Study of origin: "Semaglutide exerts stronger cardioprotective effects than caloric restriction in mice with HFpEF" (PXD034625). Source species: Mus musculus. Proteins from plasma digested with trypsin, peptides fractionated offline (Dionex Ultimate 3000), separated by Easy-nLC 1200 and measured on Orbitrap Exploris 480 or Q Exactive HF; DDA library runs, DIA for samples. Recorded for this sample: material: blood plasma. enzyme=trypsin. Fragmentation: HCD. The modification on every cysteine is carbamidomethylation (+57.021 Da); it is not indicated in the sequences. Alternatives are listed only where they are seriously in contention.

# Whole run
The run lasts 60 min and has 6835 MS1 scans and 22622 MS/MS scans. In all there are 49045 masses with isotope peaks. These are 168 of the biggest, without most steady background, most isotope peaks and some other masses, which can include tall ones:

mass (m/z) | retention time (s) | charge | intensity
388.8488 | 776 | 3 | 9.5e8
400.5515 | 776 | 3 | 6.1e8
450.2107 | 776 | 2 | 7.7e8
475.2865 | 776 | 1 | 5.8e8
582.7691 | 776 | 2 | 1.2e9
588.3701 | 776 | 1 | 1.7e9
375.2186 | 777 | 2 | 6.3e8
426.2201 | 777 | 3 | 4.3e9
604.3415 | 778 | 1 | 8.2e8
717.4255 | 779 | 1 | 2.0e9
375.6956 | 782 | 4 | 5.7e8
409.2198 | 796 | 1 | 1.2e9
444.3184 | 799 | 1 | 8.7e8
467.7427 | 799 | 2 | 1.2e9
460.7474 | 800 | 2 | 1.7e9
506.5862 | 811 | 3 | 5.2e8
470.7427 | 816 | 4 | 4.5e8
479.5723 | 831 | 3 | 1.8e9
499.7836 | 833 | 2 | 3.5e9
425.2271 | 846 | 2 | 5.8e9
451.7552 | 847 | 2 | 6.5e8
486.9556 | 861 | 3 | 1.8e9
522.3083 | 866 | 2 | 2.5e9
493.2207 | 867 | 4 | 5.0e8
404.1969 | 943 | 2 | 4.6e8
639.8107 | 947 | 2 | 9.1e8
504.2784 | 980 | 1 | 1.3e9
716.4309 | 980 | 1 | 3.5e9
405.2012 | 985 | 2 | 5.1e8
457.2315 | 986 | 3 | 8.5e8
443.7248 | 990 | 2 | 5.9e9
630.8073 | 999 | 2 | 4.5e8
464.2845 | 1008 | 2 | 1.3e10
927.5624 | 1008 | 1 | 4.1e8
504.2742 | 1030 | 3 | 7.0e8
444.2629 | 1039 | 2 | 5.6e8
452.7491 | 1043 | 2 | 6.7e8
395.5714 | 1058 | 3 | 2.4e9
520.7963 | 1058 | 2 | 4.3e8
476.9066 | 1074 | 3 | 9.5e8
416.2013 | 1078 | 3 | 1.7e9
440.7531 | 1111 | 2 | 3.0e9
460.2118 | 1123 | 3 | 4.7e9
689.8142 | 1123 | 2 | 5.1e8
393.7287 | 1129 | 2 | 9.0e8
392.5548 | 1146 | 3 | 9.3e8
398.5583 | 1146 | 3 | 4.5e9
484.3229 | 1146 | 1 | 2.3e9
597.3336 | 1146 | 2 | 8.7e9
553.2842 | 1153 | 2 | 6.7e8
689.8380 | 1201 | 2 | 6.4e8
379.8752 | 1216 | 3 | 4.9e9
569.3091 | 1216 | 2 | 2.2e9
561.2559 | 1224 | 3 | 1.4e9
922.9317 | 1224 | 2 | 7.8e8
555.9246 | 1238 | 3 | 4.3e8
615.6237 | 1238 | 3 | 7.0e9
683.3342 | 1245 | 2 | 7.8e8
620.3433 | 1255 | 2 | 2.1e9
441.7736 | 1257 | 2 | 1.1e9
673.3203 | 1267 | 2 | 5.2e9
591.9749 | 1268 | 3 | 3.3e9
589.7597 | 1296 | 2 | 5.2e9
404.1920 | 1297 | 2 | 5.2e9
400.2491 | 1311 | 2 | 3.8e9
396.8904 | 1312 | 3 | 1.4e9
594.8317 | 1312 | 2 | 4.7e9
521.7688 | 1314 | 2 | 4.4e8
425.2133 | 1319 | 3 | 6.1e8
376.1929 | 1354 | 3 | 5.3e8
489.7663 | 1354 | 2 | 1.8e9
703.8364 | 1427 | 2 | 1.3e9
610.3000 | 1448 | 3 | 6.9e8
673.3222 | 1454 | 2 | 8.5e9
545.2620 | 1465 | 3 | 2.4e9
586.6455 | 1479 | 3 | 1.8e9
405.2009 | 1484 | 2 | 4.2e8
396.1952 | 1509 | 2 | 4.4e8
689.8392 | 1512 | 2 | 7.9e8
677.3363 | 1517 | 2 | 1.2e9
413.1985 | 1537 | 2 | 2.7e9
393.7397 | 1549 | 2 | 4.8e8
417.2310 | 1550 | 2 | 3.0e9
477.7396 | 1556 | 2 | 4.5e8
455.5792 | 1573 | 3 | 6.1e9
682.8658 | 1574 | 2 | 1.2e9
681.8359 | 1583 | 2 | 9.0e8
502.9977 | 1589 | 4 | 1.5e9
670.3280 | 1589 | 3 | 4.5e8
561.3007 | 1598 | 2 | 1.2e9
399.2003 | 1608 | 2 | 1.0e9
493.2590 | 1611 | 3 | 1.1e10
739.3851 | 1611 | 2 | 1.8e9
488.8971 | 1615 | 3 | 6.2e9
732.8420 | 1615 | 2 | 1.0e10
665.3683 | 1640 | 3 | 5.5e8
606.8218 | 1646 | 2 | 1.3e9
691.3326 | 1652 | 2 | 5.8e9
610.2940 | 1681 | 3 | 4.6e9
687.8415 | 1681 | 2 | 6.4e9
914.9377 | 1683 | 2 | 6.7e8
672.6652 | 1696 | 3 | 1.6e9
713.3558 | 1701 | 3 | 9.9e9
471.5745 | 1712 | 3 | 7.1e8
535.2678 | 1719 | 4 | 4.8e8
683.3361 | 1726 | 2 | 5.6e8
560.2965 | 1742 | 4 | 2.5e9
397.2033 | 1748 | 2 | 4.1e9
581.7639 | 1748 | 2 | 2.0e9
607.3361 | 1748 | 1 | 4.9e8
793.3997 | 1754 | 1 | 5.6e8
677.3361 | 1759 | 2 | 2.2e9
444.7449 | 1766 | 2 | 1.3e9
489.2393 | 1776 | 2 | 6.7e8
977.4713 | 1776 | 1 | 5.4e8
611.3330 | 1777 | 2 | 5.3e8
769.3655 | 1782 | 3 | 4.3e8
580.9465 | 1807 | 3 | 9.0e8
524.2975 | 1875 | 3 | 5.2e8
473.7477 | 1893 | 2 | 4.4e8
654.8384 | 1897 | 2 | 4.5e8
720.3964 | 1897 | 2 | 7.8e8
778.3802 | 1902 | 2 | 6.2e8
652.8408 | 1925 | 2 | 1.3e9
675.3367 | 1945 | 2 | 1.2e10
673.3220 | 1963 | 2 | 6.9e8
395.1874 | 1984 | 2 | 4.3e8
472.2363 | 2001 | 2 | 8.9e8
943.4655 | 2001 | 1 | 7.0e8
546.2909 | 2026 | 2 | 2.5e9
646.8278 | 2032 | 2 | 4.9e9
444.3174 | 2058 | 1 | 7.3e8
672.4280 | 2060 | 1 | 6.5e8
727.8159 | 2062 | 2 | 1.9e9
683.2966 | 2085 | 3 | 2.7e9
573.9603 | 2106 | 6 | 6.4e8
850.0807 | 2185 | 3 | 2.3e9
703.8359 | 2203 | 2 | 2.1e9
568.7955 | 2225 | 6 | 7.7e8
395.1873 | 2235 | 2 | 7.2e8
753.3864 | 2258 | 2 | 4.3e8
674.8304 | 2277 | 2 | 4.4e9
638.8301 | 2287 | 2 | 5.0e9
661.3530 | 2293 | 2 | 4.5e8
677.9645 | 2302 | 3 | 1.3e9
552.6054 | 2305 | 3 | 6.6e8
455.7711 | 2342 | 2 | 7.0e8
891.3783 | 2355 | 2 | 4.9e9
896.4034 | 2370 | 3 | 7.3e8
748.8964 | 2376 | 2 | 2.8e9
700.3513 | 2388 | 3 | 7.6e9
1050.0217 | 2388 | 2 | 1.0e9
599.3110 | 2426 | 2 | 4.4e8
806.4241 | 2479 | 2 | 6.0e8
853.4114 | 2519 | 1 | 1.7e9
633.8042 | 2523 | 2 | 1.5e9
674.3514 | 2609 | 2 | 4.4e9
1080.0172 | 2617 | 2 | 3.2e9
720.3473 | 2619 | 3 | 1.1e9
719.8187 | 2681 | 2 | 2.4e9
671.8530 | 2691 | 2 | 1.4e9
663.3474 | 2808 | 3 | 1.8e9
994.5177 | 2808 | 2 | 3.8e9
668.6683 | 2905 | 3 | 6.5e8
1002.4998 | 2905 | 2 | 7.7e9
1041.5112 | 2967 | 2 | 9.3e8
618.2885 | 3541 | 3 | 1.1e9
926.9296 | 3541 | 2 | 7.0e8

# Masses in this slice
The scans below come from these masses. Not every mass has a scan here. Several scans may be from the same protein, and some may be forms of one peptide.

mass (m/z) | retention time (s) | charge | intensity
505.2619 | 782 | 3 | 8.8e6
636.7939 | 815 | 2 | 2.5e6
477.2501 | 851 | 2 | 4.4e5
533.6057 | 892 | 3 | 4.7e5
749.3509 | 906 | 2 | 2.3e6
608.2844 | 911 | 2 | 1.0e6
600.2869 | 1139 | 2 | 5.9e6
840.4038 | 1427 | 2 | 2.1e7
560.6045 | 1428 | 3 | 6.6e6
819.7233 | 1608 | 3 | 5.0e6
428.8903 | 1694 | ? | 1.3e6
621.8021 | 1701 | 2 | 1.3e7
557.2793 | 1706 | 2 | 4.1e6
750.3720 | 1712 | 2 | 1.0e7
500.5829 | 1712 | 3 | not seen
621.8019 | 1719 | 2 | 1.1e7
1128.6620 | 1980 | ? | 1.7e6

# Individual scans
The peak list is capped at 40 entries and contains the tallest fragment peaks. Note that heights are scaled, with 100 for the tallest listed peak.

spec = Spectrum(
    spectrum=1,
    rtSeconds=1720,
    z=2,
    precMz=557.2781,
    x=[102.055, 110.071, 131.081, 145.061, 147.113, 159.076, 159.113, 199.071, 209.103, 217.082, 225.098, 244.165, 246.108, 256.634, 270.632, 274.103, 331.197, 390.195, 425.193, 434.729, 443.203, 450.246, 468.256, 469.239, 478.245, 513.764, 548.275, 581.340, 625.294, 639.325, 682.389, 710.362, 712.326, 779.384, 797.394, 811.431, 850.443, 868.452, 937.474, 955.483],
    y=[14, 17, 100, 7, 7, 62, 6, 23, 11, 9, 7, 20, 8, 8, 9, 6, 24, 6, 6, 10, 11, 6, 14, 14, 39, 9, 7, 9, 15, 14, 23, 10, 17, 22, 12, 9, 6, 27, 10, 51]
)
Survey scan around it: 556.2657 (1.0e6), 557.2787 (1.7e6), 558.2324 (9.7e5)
Putative peptide: SASGETLHSPK (99%)
Protein: Alpha-2-HS-glycoprotein (Ahsg, P29699)
Peak identities: {"y1+": 147.113, "y2+": 244.165, "y3+": 331.197, "y4+": 468.256, "y5+": 581.340, "y6+": 682.389, "y7+": 811.431, "y8+": 868.452, "y8++": 434.729, "y9+": 955.483, "y9++": 478.245, "y10++": 513.764, "b2+": 159.076, "b3+": 246.108, "y4-H2O+": 450.246, "y8-H2O+": 850.443, "y9-H2O+": 937.474, "y9-H2O++": 469.239, "a2+": 131.081, "prec-H2O++": 548.275, "int(SG)": 145.061, "int(HS)": 225.098, "int(SGE)": 274.103, "immonium E": 102.055, "immonium H": 110.071}

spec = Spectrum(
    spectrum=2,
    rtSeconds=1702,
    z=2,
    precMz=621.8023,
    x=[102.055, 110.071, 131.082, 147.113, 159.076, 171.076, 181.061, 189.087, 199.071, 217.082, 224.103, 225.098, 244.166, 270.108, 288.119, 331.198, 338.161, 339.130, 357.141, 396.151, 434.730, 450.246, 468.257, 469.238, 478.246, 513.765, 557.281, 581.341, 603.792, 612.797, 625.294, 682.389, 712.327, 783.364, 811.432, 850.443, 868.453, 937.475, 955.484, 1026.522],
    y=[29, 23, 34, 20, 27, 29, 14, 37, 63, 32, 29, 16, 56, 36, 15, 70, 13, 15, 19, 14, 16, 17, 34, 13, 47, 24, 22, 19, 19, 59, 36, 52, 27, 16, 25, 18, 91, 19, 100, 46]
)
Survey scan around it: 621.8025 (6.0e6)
Compared with scan 1, the neutral mass is about 129.05 Da heavier. Recurring here: scan 1's y5+, y6+, y7+, y8+, y8++, y9+, y9++ and y10++. Shifted by that mass: scan 1's b2+ to 288.119 (b3+ here).
Putative peptide: ESASGETLHSPK (99%)
Protein: Alpha-2-HS-glycoprotein (Ahsg, P29699)
Peak identities: {"y1+": 147.113, "y2+": 244.166, "y3+": 331.198, "y4+": 468.257, "y5+": 581.341, "y6+": 682.389, "y7+": 811.432, "y8+": 868.453, "y8++": 434.730, "y9+": 955.484, "y9++": 478.246, "y10+": 1026.522, "y10++": 513.765, "y11++": 557.281, "b2+": 217.082, "b3+": 288.119, "y4-H2O+": 450.246, "y8-H2O+": 850.443, "y9-H2O+": 937.475, "y9-H2O++": 469.238, "b2-H2O+": 199.071, "b3-H2O+": 270.108, "b4-H2O+": 357.141, "a1+": 102.055, "a2+": 189.087, "prec-H2O++": 612.797, "int(SA-CO)": 131.082, "int(SA)": 159.076, "int(HS)": 225.098, "immonium H": 110.071}

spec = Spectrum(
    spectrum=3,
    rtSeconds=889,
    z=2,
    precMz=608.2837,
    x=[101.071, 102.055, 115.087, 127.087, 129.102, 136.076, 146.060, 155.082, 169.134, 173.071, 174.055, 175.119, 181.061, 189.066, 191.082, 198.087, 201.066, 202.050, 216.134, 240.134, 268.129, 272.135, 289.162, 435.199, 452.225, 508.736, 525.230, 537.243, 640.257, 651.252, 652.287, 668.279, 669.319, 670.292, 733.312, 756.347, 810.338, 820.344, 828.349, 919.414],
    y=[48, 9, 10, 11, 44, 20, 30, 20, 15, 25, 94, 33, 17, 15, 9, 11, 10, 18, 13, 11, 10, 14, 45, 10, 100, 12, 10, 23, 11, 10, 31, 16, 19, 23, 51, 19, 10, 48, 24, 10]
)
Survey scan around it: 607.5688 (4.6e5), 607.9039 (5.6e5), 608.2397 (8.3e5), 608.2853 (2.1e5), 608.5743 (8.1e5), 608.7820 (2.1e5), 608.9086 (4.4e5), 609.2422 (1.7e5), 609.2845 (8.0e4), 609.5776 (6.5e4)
Putative peptide: AAGPVSPMCP(+15.99)GR (55%) / AAGPVSPM(+15.99)CPGR (40%)
Same sequence; the site is what is uncertain.
Protein: Alpha-2-HS-glycoprotein (Ahsg, P29699)
Peak identities, assuming the first: {"y1+": 175.119, "y6+": 733.312, "y7+": 820.344, "y8+": 919.414, "y9++": 508.736, "y10++": 537.243, "a2+": 115.087}

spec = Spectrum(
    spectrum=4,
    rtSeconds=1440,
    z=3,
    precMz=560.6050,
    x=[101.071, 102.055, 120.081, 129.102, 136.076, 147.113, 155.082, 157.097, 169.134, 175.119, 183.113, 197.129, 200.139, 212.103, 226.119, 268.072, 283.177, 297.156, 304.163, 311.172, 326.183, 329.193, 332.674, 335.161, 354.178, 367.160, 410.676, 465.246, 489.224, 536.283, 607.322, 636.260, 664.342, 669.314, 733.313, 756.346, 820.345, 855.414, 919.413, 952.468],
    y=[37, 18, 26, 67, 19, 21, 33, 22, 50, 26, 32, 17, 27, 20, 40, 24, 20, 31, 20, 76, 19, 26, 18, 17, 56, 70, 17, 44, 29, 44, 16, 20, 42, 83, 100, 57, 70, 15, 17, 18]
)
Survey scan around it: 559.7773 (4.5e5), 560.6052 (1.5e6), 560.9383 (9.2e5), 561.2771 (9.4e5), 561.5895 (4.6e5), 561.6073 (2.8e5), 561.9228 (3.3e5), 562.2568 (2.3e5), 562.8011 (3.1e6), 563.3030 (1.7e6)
Putative peptide: (+26.02)-VGQPGAAGPVSPM(+15.99)CPGR (85%) / none of these (15%)
Protein: Alpha-2-HS-glycoprotein (Ahsg, P29699)
Peak identities: {"y1+": 175.119, "y3+": 329.193, "y4+": 489.224, "y5+": 636.260, "y6+": 733.313, "y6++": 367.160, "y7+": 820.345, "y7++": 410.676, "y8+": 919.413, "b2+": 183.113, "b3+": 311.172, "b5+": 465.246, "b6+": 536.283, "b7+": 607.322, "b8+": 664.342, "y6-CH4SO+": 669.314, "y6-CH4SO++": 335.161, "y7-CH4SO+": 756.346, "y8-CH4SO+": 855.414, "y9-CH4SO+": 952.468, "a3+": 283.177, "int(PG)": 155.082, "int(PV-CO)": 169.134, "int(PV)": 197.129, "int(QP)": 226.119, "int(PGAA)": 297.156, "int(QPGA)": 354.178, "immonium Q": 101.071}

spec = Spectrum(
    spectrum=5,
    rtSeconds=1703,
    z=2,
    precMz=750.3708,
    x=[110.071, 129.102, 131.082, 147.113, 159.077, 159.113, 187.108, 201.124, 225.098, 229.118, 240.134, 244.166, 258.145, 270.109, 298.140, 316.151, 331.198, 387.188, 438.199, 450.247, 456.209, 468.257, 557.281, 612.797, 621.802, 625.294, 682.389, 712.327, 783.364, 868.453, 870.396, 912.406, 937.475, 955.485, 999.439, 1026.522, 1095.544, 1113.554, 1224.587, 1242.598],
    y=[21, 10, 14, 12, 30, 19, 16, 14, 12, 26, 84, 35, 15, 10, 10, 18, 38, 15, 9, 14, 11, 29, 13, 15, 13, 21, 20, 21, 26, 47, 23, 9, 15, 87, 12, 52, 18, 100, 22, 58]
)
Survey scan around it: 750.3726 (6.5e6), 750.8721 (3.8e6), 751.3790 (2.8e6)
Relative to scan 2, this peptide measures about 257.14 Da heavier. Shared peaks include that scan's y2+, y3+, y4+, y6+, y8+, y9+, y10+ and y11++.
Putative peptide: ASVESASGETLHSPK (99%)
Protein: Alpha-2-HS-glycoprotein (Ahsg, P29699)
Peak identities: {"y1+": 147.113, "y2+": 244.166, "y3+": 331.198, "y4+": 468.257, "y6+": 682.389, "y8+": 868.453, "y9+": 955.485, "y10+": 1026.522, "y11+": 1113.554, "y11++": 557.281, "y12+": 1242.598, "y12++": 621.802, "b2+": 159.077, "b3+": 258.145, "b4+": 387.188, "y1-H2O+": 129.102, "y4-H2O+": 450.247, "y9-H2O+": 937.475, "y11-H2O+": 1095.544, "y12-H2O+": 1224.587, "y12-H2O++": 612.797, "b3-H2O+": 240.134, "b5-H2O+": 456.209, "a2+": 131.082, "int(SV-CO)": 159.113, "int(SV)": 187.108, "int(VE-CO)": 201.124, "int(HS)": 225.098, "int(VE)": 229.118, "int(SVE-H2O)": 298.140, "int(SVE)": 316.151, "immonium H": 110.071}

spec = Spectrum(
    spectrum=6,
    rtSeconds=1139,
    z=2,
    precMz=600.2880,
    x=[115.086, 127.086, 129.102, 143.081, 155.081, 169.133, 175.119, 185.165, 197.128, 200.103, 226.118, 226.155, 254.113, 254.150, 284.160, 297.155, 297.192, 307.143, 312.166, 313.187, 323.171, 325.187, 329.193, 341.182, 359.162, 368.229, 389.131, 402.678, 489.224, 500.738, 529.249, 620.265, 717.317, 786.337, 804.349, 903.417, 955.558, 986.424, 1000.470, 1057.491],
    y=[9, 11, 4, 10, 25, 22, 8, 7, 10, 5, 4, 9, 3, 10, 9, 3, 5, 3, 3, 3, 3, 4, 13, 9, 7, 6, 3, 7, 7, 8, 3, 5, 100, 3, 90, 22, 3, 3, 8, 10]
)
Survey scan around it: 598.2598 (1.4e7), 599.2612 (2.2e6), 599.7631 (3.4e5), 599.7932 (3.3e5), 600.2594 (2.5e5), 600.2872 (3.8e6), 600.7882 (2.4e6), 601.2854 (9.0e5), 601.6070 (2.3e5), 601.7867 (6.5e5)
Relative to scan 4, this peptide measures about 480.23 Da lighter. The peaks in common include scan 4's y1+, y3+ and y4+.
Putative peptide: AAGPVSPMCPGR (99%)
Protein: Alpha-2-HS-glycoprotein (Ahsg, P29699)
Peak identities: {"y1+": 175.119, "y3+": 329.193, "y4+": 489.224, "y5+": 620.265, "y6+": 717.317, "y6++": 359.162, "y7+": 804.349, "y7++": 402.678, "y8+": 903.417, "y9+": 1000.470, "y9++": 500.738, "y10+": 1057.491, "y10++": 529.249, "b2+": 143.081, "b3+": 200.103, "b4+": 297.155, "y3-NH3+": 312.166, "y7-H2O+": 786.337, "a2+": 115.086, "int(GP-CO)": 127.086, "int(GP)": 155.081, "int(PV-CO)": 169.133, "int(PV)": 197.128, "int(AGP)": 226.118, "int(GPV)": 254.150, "int(PVS)": 284.160, "int(AGPV)": 325.187, "int(GPVS)": 341.182, "int(PMC)": 389.131}

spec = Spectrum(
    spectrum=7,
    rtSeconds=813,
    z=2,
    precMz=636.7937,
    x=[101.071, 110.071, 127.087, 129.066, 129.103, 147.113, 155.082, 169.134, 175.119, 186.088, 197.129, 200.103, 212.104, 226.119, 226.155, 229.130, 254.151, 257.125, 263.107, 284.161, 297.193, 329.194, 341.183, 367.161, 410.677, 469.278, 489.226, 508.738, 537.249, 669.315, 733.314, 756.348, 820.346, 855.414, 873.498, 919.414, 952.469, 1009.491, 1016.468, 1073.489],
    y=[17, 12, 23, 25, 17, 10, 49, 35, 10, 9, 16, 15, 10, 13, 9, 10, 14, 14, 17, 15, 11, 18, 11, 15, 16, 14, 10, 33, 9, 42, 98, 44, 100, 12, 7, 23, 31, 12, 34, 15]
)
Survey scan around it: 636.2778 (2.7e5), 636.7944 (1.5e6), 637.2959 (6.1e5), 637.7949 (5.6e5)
Against scan 6, the neutral mass is about 73.01 Da heavier. The peaks in common include that scan's y1+, y3+ and y4+. Shifted by that mass, divided by the ion's charge: that scan's y9+ to 1073.489 (y10+ here), y9++ to 537.249 (y10++ here).
Putative peptide: GAAGPVSPM(+15.99)CPGR (90%) / GAAGPVSP(+15.99)MCPGR (10%)
Same sequence; the site is what is uncertain.
Protein: Alpha-2-HS-glycoprotein (Ahsg, P29699)
Peak identities, assuming the first: {"y1+": 175.119, "y3+": 329.194, "y4+": 489.226, "y6+": 733.314, "y6++": 367.161, "y7+": 820.346, "y7++": 410.677, "y8+": 919.414, "y9+": 1016.468, "y9++": 508.738, "y10+": 1073.489, "y10++": 537.249, "b2+": 129.066, "b3+": 200.103, "b4+": 257.125, "y6-CH4SO+": 669.315, "y7-CH4SO+": 756.348, "y8-CH4SO+": 855.414, "y9-CH4SO+": 952.469, "y10-CH4SO+": 1009.491, "a2+": 101.071, "a4+": 229.130, "int(GP-CO)": 127.087, "int(GP)": 155.082, "int(PV-CO)": 169.134, "int(PV)": 197.129, "int(AGP)": 226.119, "int(GPV)": 254.151, "int(PVS)": 284.161, "int(GPVS)": 341.183}

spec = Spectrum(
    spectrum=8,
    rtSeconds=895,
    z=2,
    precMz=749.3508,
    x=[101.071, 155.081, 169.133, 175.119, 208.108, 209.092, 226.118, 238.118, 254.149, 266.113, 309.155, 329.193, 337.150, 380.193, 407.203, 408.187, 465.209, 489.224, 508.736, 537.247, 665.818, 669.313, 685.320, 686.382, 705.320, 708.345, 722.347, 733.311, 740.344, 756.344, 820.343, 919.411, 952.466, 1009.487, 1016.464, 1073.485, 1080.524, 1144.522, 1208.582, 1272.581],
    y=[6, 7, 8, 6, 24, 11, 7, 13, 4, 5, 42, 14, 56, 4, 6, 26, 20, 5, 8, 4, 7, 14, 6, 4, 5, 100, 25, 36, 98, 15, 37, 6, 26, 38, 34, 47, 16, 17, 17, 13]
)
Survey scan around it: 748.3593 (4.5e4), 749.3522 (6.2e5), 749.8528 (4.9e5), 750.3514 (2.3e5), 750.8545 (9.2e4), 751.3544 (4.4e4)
Compared with scan 7, the neutral mass is about 225.11 Da heavier. Recurring here: that scan's y4+, y6+, y7+, y8+, y9+, y9++, y10+ and y10++.
Putative peptide: QPGAAGPVSPM(+15.99)CPGR (85%) / QPGAAGPVSP(+15.99)MCPGR (10%)
Same sequence; the site is what is uncertain.
Protein: Alpha-2-HS-glycoprotein (Ahsg, P29699)
Peak identities, assuming the first: {"y1+": 175.119, "y3+": 329.193, "y4+": 489.224, "y6+": 733.311, "y7+": 820.343, "y8+": 919.411, "y9+": 1016.464, "y9++": 508.736, "y10+": 1073.485, "y10++": 537.247, "y11+": 1144.522, "y13+": 1272.581, "y14++": 685.320, "b2+": 226.118, "y6-CH4SO+": 669.313, "y7-CH4SO+": 756.344, "y9-CH4SO+": 952.466, "y10-CH4SO+": 1009.487, "y11-CH4SO+": 1080.524, "y13-CH4SO+": 1208.582, "b2-H2O+": 208.108, "b2-NH3+": 209.092, "b3-NH3+": 266.113, "b4-NH3+": 337.150, "b5-H2O+": 407.203, "b5-NH3+": 408.187, "b6-NH3+": 465.209, "a1+": 101.071, "prec-H2O++": 740.344, "int(PG)": 155.081, "int(GPV)": 254.149}

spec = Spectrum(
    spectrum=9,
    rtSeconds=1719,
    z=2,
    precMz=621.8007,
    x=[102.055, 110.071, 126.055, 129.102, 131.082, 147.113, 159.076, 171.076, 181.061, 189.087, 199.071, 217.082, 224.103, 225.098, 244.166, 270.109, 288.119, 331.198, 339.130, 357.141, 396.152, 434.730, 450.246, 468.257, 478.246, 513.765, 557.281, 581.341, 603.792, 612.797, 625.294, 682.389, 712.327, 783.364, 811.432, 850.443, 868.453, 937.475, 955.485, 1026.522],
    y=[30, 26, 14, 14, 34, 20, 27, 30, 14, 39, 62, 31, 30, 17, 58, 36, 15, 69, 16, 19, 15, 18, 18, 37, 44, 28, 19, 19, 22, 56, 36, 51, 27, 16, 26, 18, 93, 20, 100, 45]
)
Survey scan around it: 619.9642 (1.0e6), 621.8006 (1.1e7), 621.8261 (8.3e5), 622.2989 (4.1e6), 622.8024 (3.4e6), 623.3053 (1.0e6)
The same precursor as scan 2 and at about the same time. Shared peaks include scan 2's y7+, y8+, y8++, y9+, y9++, y10+, y10++ and y11++.
Putative peptide: ESASGETLHSPK (99%)
Protein: Alpha-2-HS-glycoprotein (Ahsg, P29699)
Peak identities: {"y1+": 147.113, "y2+": 244.166, "y3+": 331.198, "y4+": 468.257, "y5+": 581.341, "y6+": 682.389, "y7+": 811.432, "y8+": 868.453, "y8++": 434.730, "y9+": 955.485, "y9++": 478.246, "y10+": 1026.522, "y10++": 513.765, "y11++": 557.281, "b2+": 217.082, "b3+": 288.119, "y1-H2O+": 129.102, "y4-H2O+": 450.246, "y8-H2O+": 850.443, "y9-H2O+": 937.475, "b2-H2O+": 199.071, "b3-H2O+": 270.109, "b4-H2O+": 357.141, "a1+": 102.055, "a2+": 189.087, "prec-H2O++": 612.797, "int(SA-CO)": 131.082, "int(SA)": 159.076, "int(HS)": 225.098, "immonium H": 110.071}

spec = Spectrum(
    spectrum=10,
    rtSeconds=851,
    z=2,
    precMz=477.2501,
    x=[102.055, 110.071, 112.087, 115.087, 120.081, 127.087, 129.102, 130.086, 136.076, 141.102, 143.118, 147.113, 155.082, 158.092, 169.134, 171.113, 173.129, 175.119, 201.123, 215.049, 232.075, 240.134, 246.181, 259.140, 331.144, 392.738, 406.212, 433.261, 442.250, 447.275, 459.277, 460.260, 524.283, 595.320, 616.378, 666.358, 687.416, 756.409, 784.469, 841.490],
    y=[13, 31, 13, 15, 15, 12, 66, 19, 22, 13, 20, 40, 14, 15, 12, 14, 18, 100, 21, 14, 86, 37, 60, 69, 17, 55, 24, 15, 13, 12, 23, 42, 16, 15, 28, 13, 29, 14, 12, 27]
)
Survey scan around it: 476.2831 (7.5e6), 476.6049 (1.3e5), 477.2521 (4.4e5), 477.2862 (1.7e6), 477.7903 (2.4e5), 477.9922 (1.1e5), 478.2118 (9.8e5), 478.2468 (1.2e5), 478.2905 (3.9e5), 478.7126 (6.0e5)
Putative peptide: unidentified

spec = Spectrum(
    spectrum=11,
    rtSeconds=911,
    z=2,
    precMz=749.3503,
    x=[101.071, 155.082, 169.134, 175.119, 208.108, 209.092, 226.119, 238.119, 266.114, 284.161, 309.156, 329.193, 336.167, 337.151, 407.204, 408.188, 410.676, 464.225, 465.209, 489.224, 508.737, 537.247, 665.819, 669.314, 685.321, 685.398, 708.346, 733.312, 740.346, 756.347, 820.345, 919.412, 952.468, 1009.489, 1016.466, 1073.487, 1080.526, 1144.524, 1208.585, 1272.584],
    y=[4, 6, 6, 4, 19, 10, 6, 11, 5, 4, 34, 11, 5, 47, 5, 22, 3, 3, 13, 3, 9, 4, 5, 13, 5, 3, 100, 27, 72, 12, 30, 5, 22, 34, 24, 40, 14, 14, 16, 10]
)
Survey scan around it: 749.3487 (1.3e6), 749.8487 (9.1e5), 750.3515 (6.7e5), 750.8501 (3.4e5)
Same precursor as scan 8 and at about the same time. Shared peaks include scan 8's y8+, y9+, y9++, y10+, y10++, y11+, y13+ and y14++.
Putative peptide: QPGAAGPVSPM(+15.99)CPGR (90%) / QPGAAGPVSP(+15.99)MCPGR (5%)
Same sequence; the site is what is uncertain.
Protein: Alpha-2-HS-glycoprotein (Ahsg, P29699)
Peak identities, assuming the first: {"y1+": 175.119, "y3+": 329.193, "y4+": 489.224, "y6+": 733.312, "y7+": 820.345, "y7++": 410.676, "y8+": 919.412, "y9+": 1016.466, "y9++": 508.737, "y10+": 1073.487, "y10++": 537.247, "y11+": 1144.524, "y13+": 1272.584, "y14++": 685.321, "b2+": 226.119, "y6-CH4SO+": 669.314, "y7-CH4SO+": 756.347, "y9-CH4SO+": 952.468, "y10-CH4SO+": 1009.489, "y11-CH4SO+": 1080.526, "y13-CH4SO+": 1208.585, "b2-H2O+": 208.108, "b2-NH3+": 209.092, "b3-NH3+": 266.114, "b4-H2O+": 336.167, "b4-NH3+": 337.151, "b5-H2O+": 407.204, "b5-NH3+": 408.188, "b6-H2O+": 464.225, "b6-NH3+": 465.209, "a1+": 101.071, "prec-H2O++": 740.346, "int(PG)": 155.082, "int(PVS)": 284.161}

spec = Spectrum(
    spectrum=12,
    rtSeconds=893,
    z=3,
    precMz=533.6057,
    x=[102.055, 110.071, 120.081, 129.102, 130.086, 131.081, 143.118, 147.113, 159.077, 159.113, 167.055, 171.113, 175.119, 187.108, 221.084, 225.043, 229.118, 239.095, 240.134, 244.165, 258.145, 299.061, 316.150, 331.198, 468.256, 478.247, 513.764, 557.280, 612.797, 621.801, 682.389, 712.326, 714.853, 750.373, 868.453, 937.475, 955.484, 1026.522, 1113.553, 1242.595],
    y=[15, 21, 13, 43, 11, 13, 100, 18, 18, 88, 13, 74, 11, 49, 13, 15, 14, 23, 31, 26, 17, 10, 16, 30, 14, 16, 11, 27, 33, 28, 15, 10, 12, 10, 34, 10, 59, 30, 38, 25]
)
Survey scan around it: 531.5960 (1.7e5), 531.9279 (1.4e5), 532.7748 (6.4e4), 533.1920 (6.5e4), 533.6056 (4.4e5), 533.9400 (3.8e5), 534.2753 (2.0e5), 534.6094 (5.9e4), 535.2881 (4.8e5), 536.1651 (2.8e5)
Relative to scan 5, this peptide measures about 99.07 Da heavier. The peaks in common include scan 5's y6+, y8+, y9+, y10+, y11+, y11++, y12+ and y12++. Moved by the same mass: scan 5's b2+ to 258.145 (b3+ here).
Putative peptide: VASVESASGETLHSPK (99%)
Protein: Alpha-2-HS-glycoprotein (Ahsg, P29699)
Peak identities: {"y1+": 147.113, "y2+": 244.165, "y3+": 331.198, "y4+": 468.256, "y6+": 682.389, "y8+": 868.453, "y9+": 955.484, "y9++": 478.247, "y10+": 1026.522, "y10++": 513.764, "y11+": 1113.553, "y11++": 557.280, "y12+": 1242.595, "y12++": 621.801, "y14++": 714.853, "y15++": 750.373, "b2+": 171.113, "b3+": 258.145, "y1-H2O+": 129.102, "y1-NH3+": 130.086, "y9-H2O+": 937.475, "y12-H2O++": 612.797, "b3-H2O+": 240.134, "a2+": 143.118, "int(AS-CO)": 131.081, "int(AS)": 159.077, "int(SV-CO)": 159.113, "int(SV)": 187.108, "int(VE)": 229.118, "int(SVE)": 316.150, "immonium E": 102.055, "immonium H": 110.071}

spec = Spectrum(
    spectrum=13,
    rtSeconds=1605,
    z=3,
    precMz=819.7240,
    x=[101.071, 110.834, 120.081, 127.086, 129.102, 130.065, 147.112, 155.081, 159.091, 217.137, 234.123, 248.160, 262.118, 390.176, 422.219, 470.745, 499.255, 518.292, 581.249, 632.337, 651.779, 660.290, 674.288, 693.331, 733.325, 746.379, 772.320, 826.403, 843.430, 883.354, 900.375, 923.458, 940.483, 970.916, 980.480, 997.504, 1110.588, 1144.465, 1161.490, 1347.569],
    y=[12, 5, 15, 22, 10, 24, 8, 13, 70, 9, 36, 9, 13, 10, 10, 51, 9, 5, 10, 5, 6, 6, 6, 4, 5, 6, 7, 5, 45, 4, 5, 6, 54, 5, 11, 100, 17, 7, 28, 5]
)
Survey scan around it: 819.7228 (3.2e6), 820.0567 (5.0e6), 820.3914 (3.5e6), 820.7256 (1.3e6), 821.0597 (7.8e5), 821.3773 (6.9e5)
Putative peptide: NFQNGKDQNDWIGPPNNNGVTK (99%)
Protein: Pancreatic alpha-amylase 2a5 (Amy2a5, P00688)
Peak identities: {"y1+": 147.112, "y2+": 248.160, "y5+": 518.292, "y6+": 632.337, "y7+": 746.379, "y8+": 843.430, "y8++": 422.219, "y9+": 940.483, "y9++": 470.745, "y10+": 997.504, "y10++": 499.255, "y11+": 1110.588, "b2+": 262.118, "b3+": 390.176, "b10+": 1161.490, "b10++": 581.249, "b11+": 1347.569, "b11++": 674.288, "y1-H2O+": 129.102, "y8-NH3+": 826.403, "y9-NH3+": 923.458, "y10-NH3+": 980.480, "b10-NH3+": 1144.465, "a2+": 234.123, "int(GP-CO)": 127.086, "int(GP)": 155.081, "immonium Q": 101.071, "immonium F": 120.081, "immonium W": 159.091}

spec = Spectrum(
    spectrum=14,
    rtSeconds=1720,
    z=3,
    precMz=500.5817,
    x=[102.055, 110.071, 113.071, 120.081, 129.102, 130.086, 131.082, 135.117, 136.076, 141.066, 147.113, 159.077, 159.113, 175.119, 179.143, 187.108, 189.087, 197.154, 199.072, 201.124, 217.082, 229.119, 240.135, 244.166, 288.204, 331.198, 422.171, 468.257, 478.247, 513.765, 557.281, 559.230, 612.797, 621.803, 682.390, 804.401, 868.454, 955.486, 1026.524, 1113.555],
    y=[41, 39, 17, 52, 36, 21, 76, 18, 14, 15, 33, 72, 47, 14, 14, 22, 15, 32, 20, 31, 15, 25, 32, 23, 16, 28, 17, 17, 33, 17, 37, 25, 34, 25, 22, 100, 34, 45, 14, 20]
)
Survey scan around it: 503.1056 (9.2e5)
The same neutral mass as scan 5, at another charge and at about the same time. The peaks in common include scan 5's y4+, y6+, y8+, y9+, y10+, y11+, y11++ and y12++.
Putative peptide: ASVESASGETLHSPK (99%)
Protein: Alpha-2-HS-glycoprotein (Ahsg, P29699)
Peak identities: {"y1+": 147.113, "y2+": 244.166, "y3+": 331.198, "y4+": 468.257, "y6+": 682.390, "y8+": 868.454, "y9+": 955.486, "y9++": 478.247, "y10+": 1026.524, "y10++": 513.765, "y11+": 1113.555, "y11++": 557.281, "y12++": 621.803, "b2+": 159.077, "y1-H2O+": 129.102, "y1-NH3+": 130.086, "y12-H2O++": 612.797, "b2-H2O+": 141.066, "b3-H2O+": 240.135, "a2+": 131.082, "int(SV-CO)": 159.113, "int(SV)": 187.108, "int(ES-CO)": 189.087, "int(ES-H2O)": 199.072, "int(VE-CO)": 201.124, "int(ES)": 217.082, "int(VE)": 229.119, "immonium E": 102.055, "immonium H": 110.071}

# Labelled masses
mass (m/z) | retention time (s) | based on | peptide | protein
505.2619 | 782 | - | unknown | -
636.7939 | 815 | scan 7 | GAAGPVSPM(+15.99)CPGR (site uncertain) | Ahsg
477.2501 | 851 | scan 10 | unknown | -
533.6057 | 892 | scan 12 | VASVESASGETLHSPK | Ahsg
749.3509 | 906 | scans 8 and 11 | QPGAAGPVSPM(+15.99)CPGR (site uncertain) | Ahsg
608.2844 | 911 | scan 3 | AAGPVSPMCP(+15.99)GR (site uncertain) | Ahsg
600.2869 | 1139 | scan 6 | AAGPVSPMCPGR | Ahsg
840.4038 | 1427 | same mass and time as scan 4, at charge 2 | (+26.02)-VGQPGAAGPVSPM(+15.99)CPGR | Ahsg
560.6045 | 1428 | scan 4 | (+26.02)-VGQPGAAGPVSPM(+15.99)CPGR | Ahsg
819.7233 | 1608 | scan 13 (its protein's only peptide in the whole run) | NFQNGKDQNDWIGPPNNNGVTK | Amy2a5 (rests on one peptide)
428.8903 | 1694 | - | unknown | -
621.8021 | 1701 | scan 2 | ESASGETLHSPK | Ahsg
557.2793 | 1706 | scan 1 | SASGETLHSPK | Ahsg
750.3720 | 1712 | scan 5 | ASVESASGETLHSPK | Ahsg
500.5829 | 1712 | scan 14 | ASVESASGETLHSPK | Ahsg
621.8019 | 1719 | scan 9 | ESASGETLHSPK | Ahsg
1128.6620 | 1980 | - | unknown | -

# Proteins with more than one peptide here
- Scans 1, 2, 3, 4, 5, 6, 7, 8, 9, 11, 12 and 14: 8 peptides of Alpha-2-HS-glycoprotein (Ahsg, P29699). These scans cover residues 307-339 of its 345 residues.